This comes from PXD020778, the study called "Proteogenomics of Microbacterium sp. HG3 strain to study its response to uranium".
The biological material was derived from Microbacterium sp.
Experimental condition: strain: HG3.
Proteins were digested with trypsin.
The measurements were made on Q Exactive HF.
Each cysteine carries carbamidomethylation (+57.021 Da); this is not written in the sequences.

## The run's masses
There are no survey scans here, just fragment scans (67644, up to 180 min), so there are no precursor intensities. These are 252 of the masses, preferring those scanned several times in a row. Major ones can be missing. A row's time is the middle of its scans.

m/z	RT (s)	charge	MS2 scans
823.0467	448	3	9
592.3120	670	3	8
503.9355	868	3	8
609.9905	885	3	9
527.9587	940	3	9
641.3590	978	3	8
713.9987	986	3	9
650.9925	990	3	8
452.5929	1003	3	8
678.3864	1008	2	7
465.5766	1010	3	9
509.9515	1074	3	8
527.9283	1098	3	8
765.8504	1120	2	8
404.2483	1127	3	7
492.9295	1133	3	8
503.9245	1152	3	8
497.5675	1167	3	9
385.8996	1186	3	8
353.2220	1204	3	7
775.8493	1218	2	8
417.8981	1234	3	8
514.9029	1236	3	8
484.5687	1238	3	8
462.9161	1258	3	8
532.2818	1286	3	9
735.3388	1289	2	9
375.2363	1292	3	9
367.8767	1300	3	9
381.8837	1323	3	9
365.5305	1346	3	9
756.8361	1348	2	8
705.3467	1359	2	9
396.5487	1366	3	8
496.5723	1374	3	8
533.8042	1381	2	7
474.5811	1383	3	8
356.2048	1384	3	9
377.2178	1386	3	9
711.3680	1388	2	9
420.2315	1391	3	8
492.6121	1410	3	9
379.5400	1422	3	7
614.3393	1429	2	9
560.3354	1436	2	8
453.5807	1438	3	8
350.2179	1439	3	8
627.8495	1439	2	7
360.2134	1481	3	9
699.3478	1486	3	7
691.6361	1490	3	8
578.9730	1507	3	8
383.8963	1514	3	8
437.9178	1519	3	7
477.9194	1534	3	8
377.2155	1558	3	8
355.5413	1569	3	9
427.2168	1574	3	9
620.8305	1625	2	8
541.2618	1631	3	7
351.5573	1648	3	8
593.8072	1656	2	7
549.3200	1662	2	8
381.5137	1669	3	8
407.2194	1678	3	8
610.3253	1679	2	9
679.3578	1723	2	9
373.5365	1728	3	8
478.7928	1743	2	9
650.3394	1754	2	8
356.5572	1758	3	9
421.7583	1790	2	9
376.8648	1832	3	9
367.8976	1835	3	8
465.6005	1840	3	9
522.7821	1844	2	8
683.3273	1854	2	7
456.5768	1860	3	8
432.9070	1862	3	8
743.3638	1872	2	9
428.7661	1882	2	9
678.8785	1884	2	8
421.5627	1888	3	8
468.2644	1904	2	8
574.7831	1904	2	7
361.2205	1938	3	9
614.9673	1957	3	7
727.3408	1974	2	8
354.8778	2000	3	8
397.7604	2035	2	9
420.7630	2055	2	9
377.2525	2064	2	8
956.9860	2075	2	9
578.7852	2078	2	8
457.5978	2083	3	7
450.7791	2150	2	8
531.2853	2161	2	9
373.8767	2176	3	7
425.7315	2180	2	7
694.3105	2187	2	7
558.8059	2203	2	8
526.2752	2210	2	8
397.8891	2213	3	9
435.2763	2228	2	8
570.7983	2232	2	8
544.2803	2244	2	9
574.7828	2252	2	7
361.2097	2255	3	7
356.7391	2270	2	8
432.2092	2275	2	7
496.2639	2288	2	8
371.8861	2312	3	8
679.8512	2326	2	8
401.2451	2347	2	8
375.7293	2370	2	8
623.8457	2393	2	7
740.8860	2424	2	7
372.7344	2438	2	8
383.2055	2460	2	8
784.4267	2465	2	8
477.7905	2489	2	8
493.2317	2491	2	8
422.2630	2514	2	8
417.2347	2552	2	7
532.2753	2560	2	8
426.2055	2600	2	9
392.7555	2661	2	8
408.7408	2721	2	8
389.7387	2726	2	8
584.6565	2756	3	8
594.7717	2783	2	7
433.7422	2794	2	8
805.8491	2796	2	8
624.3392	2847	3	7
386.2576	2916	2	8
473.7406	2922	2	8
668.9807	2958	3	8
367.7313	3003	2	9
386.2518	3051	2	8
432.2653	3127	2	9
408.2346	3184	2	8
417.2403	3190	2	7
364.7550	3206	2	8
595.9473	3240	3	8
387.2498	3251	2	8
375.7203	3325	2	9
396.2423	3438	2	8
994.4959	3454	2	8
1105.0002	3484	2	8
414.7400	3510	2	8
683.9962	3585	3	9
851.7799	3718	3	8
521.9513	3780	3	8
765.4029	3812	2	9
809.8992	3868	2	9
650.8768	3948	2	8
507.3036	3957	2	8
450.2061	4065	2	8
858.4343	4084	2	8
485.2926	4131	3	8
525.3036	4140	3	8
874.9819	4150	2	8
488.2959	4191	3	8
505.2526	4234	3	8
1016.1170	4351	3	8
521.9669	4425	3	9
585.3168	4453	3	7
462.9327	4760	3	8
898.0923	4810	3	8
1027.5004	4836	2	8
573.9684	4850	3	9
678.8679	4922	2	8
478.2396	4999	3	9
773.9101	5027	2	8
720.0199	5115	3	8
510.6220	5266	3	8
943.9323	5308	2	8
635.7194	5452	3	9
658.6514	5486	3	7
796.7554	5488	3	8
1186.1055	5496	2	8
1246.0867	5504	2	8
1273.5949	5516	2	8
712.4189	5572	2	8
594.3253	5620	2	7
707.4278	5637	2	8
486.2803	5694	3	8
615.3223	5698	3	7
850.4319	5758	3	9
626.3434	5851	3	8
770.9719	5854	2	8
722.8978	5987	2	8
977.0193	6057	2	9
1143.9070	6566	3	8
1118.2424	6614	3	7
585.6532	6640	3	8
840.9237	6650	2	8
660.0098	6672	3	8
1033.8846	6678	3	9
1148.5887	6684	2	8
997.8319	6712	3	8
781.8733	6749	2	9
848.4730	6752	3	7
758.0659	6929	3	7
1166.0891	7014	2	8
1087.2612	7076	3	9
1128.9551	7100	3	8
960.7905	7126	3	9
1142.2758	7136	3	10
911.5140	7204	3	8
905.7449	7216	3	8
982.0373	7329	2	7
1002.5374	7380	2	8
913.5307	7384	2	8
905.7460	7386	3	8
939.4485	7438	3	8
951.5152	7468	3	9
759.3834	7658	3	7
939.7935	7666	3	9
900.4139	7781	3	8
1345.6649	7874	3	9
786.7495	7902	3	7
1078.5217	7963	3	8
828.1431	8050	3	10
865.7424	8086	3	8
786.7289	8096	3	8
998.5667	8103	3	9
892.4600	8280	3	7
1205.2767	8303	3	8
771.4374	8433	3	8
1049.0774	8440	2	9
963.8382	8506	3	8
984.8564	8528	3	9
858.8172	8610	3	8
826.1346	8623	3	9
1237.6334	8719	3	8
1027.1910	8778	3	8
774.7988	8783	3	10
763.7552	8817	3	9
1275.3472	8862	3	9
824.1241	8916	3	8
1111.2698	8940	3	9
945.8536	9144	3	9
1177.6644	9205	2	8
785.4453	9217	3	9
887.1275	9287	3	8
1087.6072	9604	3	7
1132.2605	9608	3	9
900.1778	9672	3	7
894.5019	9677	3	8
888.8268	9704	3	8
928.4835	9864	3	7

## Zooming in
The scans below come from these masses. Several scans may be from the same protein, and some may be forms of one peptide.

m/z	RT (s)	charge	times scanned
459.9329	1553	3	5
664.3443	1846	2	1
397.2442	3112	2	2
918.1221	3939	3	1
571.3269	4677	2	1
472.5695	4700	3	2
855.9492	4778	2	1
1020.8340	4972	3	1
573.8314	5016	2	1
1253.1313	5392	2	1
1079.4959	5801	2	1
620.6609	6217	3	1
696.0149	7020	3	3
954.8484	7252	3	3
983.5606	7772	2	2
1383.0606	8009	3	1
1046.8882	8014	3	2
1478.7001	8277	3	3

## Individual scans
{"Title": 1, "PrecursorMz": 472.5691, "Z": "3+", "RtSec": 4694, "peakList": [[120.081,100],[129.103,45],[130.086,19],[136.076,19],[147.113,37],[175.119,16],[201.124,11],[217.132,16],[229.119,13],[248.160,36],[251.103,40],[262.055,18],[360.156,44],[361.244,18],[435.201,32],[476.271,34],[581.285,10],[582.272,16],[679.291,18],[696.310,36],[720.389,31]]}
Identified fragments:
147.113,y1
248.160,y2
361.244,y3
476.271,y4
720.389,y6
435.201,b3
582.272,b4
696.310,b5
129.103,y1-18
130.086,y1-17
679.291,b5-17
251.103,a2
201.124,int DL-28
229.119,int DL
360.156,int PFD
581.285,int YRFN
120.081,imm F
136.076,imm Y
Proposed sequence: DYRFNPFDLTK
Reliability: 99%

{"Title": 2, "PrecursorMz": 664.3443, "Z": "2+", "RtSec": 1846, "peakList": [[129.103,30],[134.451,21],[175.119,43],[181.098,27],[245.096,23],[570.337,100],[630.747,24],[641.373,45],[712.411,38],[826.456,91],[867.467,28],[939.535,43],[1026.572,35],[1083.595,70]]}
Identified fragments:
175.119,y1
570.337,y5
641.373,y6
712.411,y7
826.456,y8
939.535,y9
1026.572,y10
1083.595,y11
245.096,b2
181.098,b2-64
Proposed sequence: M[Oxidation]PGSLNAAPLNAR
Reliability: 99%

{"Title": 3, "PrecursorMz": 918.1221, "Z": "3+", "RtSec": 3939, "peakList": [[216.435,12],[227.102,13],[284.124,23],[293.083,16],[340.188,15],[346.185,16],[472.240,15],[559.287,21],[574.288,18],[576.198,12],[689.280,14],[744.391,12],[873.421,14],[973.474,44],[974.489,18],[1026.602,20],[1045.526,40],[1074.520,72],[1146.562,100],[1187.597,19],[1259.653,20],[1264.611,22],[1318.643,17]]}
Identified fragments:
559.287,y5
973.474,y9
1074.520,y10
1187.597,y11
1318.643,y12
472.240,b5
1264.611,b12
Proposed sequence: TAIDALHEQGVEVAMLTGDNKPTADR
Reliability: 90%

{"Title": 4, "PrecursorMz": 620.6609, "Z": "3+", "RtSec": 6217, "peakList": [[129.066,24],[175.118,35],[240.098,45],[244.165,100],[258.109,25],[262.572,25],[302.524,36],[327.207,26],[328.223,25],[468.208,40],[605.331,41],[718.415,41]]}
Identified fragments:
244.165,y2
605.331,y5
718.415,y6
258.109,b2
240.098,b2-18
468.208,b4-18
328.223,int ILT
Proposed sequence: EQLDVLSDEILTLM[Oxidation]PK
Reliability: 90%

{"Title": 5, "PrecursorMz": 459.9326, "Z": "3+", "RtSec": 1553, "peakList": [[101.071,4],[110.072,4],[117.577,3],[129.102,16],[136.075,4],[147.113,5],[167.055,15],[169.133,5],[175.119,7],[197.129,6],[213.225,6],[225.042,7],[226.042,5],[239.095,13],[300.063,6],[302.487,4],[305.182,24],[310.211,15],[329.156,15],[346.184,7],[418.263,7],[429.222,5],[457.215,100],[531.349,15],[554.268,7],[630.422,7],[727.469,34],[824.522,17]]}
Identified fragments:
147.113,y1
305.182,y3
418.263,y4
531.349,y5
630.422,y6
727.469,y7
824.522,y8
329.156,b3
457.215,b4
554.268,b5
129.102,y1-18
429.222,a4
169.133,int PV-28
197.129,int PV
310.211,int PVL
101.071,imm Q
Proposed sequence: GRDQPPPVLIGTK
Reliability: 99%

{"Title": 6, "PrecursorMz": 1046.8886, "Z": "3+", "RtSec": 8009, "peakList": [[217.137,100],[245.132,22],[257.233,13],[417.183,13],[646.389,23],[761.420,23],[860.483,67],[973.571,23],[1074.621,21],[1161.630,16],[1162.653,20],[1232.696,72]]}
Identified fragments:
646.389,y6
761.420,y7
860.483,y8
973.571,y9
1074.621,y10
1161.630,y11
1232.696,y12
245.132,b2
417.183,b4
217.137,a2
Proposed sequence: MLGDSVAVYLADGLSKDGIASTIVDATSLVR as its M+1 isotope
Reliability: 90%

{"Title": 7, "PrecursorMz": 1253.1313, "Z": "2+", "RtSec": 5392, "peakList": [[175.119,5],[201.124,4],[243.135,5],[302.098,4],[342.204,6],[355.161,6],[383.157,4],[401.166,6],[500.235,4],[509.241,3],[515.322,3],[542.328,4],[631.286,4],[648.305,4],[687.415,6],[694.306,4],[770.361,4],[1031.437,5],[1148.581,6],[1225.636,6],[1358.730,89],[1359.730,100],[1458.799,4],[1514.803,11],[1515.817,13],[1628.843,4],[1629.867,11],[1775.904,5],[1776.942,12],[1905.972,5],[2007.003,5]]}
Identified fragments:
175.119,y1
687.415,y6
1148.581,y11
1358.730,y13
1514.803,y15
1628.843,y16
1775.904,y17
302.098,b3
401.166,b4
500.235,b5
383.157,b4-18
1031.437,b10-17
201.124,int VT
1359.730,y13 13C
1515.817,y15 13C
Proposed sequence: EGDVVTEFNGVPITSASDLTAQVR
Reliability: 90%

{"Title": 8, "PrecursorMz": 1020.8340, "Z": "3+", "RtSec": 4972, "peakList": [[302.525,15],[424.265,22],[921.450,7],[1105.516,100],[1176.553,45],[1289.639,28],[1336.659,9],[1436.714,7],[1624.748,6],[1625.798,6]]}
Identified fragments:
1105.516,y9
1176.553,y10
1289.639,y11
1436.714,y12
424.265,b4
1336.659,b14
Proposed sequence: RAPVPATADDVDAGVSTFIAPSPYEELDR as its M+1 isotope
Reliability: 60%

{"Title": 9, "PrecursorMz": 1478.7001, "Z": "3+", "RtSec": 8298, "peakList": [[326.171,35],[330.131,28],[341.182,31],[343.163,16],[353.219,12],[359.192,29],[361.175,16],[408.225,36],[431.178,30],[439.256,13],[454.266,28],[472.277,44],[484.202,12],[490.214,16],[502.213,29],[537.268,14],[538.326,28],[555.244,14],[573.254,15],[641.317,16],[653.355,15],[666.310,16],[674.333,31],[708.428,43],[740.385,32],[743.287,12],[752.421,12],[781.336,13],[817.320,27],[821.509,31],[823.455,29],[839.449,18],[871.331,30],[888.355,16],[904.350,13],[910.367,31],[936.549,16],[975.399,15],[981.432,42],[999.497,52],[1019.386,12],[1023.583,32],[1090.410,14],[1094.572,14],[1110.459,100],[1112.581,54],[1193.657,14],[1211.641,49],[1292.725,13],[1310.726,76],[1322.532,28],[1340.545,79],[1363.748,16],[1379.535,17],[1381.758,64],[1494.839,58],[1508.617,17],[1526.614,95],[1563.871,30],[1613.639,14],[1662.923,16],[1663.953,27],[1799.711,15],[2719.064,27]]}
Identified fragments: none
Proposed sequence: no peptide assigned

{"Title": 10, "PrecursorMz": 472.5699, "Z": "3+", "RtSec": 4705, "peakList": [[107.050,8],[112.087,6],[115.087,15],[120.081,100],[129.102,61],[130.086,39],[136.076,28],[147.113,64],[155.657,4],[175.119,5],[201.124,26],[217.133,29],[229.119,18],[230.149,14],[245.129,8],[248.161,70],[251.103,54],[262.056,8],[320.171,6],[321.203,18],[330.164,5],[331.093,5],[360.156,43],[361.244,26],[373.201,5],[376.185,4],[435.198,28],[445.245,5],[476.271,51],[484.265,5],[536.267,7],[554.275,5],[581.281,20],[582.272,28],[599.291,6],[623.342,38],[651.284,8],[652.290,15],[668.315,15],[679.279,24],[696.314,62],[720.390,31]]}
The same precursor as scan 1 and at about the same time. Shared peaks include that scan's b3, b4, b5, y1, y2, y3, y4 and y6.
Identified fragments:
147.113,y1
248.161,y2
361.244,y3
476.271,y4
623.342,y5
720.390,y6
435.198,b3
582.272,b4
696.314,b5
129.102,y1-18
130.086,y1-17
230.149,y2-18
679.279,b5-17
251.103,a2
554.275,a4
668.315,a5
201.124,int DL-28
217.133,int PF-28
229.119,int DL
245.129,int PF
320.171,int YR
330.164,int DLT
360.156,int PFD
376.185,int FDL
581.281,int YRFN
112.087,imm R-17
120.081,imm F
136.076,imm Y
Proposed sequence: DYRFNPFDLTK
Reliability: 99%

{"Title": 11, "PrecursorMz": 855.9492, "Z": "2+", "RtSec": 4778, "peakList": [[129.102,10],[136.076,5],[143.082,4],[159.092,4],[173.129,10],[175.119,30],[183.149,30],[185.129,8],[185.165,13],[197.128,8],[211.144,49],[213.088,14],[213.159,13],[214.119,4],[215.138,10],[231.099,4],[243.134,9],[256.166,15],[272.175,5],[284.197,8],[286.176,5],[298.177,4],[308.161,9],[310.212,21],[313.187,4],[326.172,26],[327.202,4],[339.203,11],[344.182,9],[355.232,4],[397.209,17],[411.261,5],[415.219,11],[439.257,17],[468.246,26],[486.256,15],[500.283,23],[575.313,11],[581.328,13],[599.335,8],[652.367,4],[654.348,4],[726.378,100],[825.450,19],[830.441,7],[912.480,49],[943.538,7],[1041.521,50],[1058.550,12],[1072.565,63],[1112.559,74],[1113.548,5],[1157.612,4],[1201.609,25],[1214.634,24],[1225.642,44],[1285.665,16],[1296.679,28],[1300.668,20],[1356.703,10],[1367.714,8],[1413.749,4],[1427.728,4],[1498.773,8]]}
Identified fragments:
175.119,y1
500.283,y4
726.378,y6
825.450,y7
912.480,y8
1041.521,y9
1112.559,y10
1225.642,y11
1296.679,y12
1367.714,y13
231.099,b2
344.182,b3
415.219,b4
486.256,b5
599.335,b6
213.088,b2-18
326.172,b3-18
397.209,b4-18
468.246,b5-18
581.328,b6-18
652.367,b7-18
143.082,int AA
185.129,int LA
197.128,int VP
215.138,int TL
256.166,int LAA
286.176,int TLA
327.202,int AALA
Proposed sequence: ETLAALAESVPEPVER
Reliability: 99%
Likely also present: SIPLVEPTALDEGTLR (2+, m/z 855.97): b3 298.177, b4 411.261, y5 575.313, y10 1072.565, y11 1201.609, y12 1300.668, y13 1413.749

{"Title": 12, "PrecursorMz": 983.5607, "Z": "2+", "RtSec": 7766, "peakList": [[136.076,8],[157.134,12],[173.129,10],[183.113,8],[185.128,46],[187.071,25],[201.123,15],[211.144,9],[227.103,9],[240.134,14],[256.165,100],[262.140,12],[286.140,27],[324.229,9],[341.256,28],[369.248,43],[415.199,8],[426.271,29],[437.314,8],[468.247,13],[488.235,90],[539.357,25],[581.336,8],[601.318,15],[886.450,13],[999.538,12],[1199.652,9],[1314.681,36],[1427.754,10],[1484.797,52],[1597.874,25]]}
Identified fragments:
262.140,y2
488.235,y4
601.318,y5
886.450,y8
999.538,y9
1199.652,y11
1314.681,y12
1427.754,y13
1484.797,y14
1597.874,y15
185.128,b2
256.165,b3
369.248,b4
539.357,b6
157.134,a2
341.256,a4
173.129,int TV-28
183.113,int TV-18
187.071,int AD
201.123,int TV
211.144,int LP
227.103,int PE
286.140,int GID
Proposed sequence: IAALLGIDTVIADVLPEDK
Reliability: 99%

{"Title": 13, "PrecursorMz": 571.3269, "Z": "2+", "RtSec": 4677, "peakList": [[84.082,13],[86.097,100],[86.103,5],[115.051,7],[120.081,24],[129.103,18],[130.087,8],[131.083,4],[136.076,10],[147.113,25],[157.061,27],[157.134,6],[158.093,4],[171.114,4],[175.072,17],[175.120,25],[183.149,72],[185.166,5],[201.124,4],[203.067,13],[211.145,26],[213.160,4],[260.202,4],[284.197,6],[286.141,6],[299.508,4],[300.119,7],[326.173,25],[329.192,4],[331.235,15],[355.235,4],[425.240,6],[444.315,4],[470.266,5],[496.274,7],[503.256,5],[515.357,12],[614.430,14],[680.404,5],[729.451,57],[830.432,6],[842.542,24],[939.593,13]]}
Identified fragments:
147.113,y1
260.202,y2
331.235,y3
444.315,y4
515.357,y5
614.430,y6
729.451,y7
842.542,y8
939.593,y9
203.067,b2
300.119,b3
129.103,y1-18
130.087,y1-17
175.072,a2
171.114,int VA
183.149,int PL-28
211.145,int PL
284.197,int VAI
286.141,int DVA
326.173,int DPL
355.235,int VAIA
425.240,int PLDV
84.082,imm K-17
86.097,imm L/I
Proposed sequence: SDPLDVAIALK
Reliability: 99%

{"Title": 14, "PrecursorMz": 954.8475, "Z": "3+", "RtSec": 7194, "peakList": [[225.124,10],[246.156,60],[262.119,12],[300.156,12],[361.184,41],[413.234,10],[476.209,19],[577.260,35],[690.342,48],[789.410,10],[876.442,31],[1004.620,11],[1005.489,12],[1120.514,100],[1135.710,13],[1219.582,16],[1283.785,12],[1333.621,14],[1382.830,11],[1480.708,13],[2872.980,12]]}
Identified fragments: none
Proposed sequence: no peptide assigned
Some peaks fit a peptide that may have been co-isolated: ELGLLTAKPVIFVFNVDESVLTDDAR (3+, m/z 954.52): y2 246.156, b3 300.156, y3 361.184, y4 476.209, y5 577.260, y6 690.342, y7 789.410, y8 876.442, y9 1005.489, y10 1120.514, b11 1135.710, y11 1219.582, y12 1333.621

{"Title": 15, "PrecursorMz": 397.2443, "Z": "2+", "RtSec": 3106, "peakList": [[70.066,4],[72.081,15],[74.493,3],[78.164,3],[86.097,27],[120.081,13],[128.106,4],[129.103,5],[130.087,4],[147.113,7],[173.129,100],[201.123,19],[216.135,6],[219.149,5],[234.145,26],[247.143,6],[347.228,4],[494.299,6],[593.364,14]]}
Identified fragments:
147.113,y1
234.145,y2
347.228,y3
494.299,y4
593.364,y5
201.123,b2
129.103,y1-18
130.087,y1-17
216.135,y2-18
173.129,a2
219.149,int VF-28
247.143,int VF
72.081,imm V
86.097,imm L/I
120.081,imm F
Proposed sequence: SLVFLSK
Reliability: 99%

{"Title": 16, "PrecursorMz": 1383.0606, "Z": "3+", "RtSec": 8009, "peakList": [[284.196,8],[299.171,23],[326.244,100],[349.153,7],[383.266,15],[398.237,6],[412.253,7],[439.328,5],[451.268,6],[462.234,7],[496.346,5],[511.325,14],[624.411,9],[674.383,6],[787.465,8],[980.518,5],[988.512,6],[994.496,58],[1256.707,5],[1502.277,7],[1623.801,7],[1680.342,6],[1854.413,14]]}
Identified fragments:
451.268,y3
994.496,y7
326.244,b3
439.328,b4
496.346,b5
624.411,b6
787.465,b7
1256.707,b11
299.171,int IGQ
349.153,int GQY
383.266,int LVIG
398.237,int VIGQ
462.234,int IGQY
Proposed sequence: ILVIGQYLDQLESLSEALNAPQITGATPVDEREELYR as its M+3 isotope
Reliability: 55%

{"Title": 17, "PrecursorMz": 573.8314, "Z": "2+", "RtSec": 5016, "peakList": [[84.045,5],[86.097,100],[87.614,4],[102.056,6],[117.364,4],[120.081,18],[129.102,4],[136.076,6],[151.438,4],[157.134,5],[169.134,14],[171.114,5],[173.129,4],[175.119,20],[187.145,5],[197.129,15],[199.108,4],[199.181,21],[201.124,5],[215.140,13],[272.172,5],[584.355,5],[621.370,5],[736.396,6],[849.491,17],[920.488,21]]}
Identified fragments:
175.119,y1
621.370,y5
736.396,y6
849.491,y7
199.108,b2
171.114,a2
169.134,int PV-28
173.129,int SL-28
197.129,int PV
201.124,int SL
86.097,imm L/I
120.081,imm F
Proposed sequence: TPVLDVSLFR
Reliability: 99%

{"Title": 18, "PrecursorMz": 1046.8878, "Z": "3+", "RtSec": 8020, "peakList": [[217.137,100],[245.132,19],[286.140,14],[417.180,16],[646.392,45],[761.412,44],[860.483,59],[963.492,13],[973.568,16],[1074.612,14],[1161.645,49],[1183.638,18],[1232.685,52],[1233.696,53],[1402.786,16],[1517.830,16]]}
Identified fragments:
646.392,y6
761.412,y7
860.483,y8
973.568,y9
1074.612,y10
1161.645,y11
1232.685,y12
1402.786,y14
1517.830,y15
245.132,b2
417.180,b4
217.137,a2
286.140,int LGD
1233.696,y12 13C
Proposed sequence: MLGDSVAVYLADGLSKDGIASTIVDATSLVR as its M+1 isotope
Reliability: 90%

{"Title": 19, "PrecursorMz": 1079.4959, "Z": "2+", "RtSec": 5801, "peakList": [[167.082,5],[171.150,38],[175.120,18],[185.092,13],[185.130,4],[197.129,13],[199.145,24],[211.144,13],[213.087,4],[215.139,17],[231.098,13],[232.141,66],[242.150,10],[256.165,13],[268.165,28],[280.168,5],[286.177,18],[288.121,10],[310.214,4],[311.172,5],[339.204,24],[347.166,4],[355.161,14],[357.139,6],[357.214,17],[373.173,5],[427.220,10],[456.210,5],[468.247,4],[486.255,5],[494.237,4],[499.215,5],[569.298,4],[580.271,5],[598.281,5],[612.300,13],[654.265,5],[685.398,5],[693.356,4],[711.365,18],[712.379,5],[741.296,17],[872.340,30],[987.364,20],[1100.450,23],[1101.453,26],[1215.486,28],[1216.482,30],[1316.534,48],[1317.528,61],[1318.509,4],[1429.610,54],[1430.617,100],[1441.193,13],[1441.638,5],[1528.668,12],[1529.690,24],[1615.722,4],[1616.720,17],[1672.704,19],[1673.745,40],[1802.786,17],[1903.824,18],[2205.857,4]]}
Identified fragments:
175.120,y1
232.141,y2
347.166,y3
494.237,y4
654.265,y5
741.296,y6
872.340,y7
987.364,y8
1100.450,y9
1215.486,y10
1316.534,y11
1429.610,y12
1528.668,y13
1615.722,y14
256.165,b3
357.214,b4
486.255,b5
339.204,b4-18
468.247,b5-18
612.300,b7-18
711.365,b8-18
185.130,int AI
197.129,int IT-18
213.087,int TE-18
215.139,int IT
231.098,int TE
268.165,int AIT-18
286.177,int AIT
288.121,int TEG
373.173,int EGSV
1101.453,y9 13C
1216.482,y10 13C
1317.528,y11 13C
Proposed sequence: AAITEGSVLTDLDMSCFDGR
Reliability: 99%

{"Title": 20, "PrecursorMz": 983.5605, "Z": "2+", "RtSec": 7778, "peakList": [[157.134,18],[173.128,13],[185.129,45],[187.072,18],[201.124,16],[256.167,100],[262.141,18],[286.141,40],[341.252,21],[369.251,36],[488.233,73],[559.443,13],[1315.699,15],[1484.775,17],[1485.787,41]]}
The same precursor as scan 12 and at about the same time. The peaks in common include that scan's b2, b3, b4, y2, y4 and y14.
Identified fragments:
262.141,y2
488.233,y4
1484.775,y14
185.129,b2
256.167,b3
369.251,b4
157.134,a2
173.128,int TV-28
187.072,int AD
201.124,int TV
286.141,int GID
Proposed sequence: IAALLGIDTVIADVLPEDK
Reliability: 90%

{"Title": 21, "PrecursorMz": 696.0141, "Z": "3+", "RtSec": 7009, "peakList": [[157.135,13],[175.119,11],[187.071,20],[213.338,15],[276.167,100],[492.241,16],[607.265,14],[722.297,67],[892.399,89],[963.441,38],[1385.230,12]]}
Identified fragments:
175.119,y1
276.167,y2
492.241,y4
607.265,y5
722.297,y6
892.399,y8
963.441,y9
187.071,b2
Proposed sequence: ADAPQELLTALAGLDDTDTR
Reliability: 90%

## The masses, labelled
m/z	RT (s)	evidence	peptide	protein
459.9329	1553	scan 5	GRDQPPPVLIGTK	L-threonylcarbamoyladenylate synthase (A0AAD3X636)
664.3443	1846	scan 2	M[Oxidation]PGSLNAAPLNAR	Lysophospholipase (A0ACD4BC47)
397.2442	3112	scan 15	SLVFLSK	-
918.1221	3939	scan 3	TAIDALHEQGVEVAMLTGDNKPTADR	Heavy metal translocating P-type ATPase (A0AAD3X015)
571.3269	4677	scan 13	SDPLDVAIALK	Heavy metal translocating P-type ATPase (A0AAD3X015)
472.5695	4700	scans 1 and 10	DYRFNPFDLTK	Catalase (A0ACD4B5A3)
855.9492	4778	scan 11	ETLAALAESVPEPVER	L-threonylcarbamoyladenylate synthase (A0AAD3X636)
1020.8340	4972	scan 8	RAPVPATADDVDAGVSTFIAPSPYEELDR as its M+1 isotope (uncertain)	-
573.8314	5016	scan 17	TPVLDVSLFR	-
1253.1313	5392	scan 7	EGDVVTEFNGVPITSASDLTAQVR	-
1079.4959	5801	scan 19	AAITEGSVLTDLDMSCFDGR	-
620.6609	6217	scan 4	EQLDVLSDEILTLM[Oxidation]PK	-
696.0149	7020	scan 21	ADAPQELLTALAGLDDTDTR	-
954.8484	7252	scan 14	unknown	-
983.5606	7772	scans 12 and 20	IAALLGIDTVIADVLPEDK	Heavy metal translocating P-type ATPase (A0AAD3X015)
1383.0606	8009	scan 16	ILVIGQYLDQLESLSEALNAPQITGATPVDEREELYR as its M+3 isotope (uncertain)	-
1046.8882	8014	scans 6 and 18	MLGDSVAVYLADGLSKDGIASTIVDATSLVR as its M+1 isotope	L-threonylcarbamoyladenylate synthase (A0AAD3X636)
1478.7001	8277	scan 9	unknown	-

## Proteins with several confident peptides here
- Scans 3, 12, 13 and 20: 3 peptides of Heavy metal translocating P-type ATPase (F6W70_17660, A0AAD3X015, Microbacterium maritypicum). These scans cover residues 681-725 and 779-789 of its 873 residues.
- Scans 5, 6, 11 and 18: 3 peptides of L-threonylcarbamoyladenylate synthase (F6W70_06505, A0AAD3X636, Microbacterium maritypicum). These scans cover residues 60-88 and 161-191 of its 244 residues.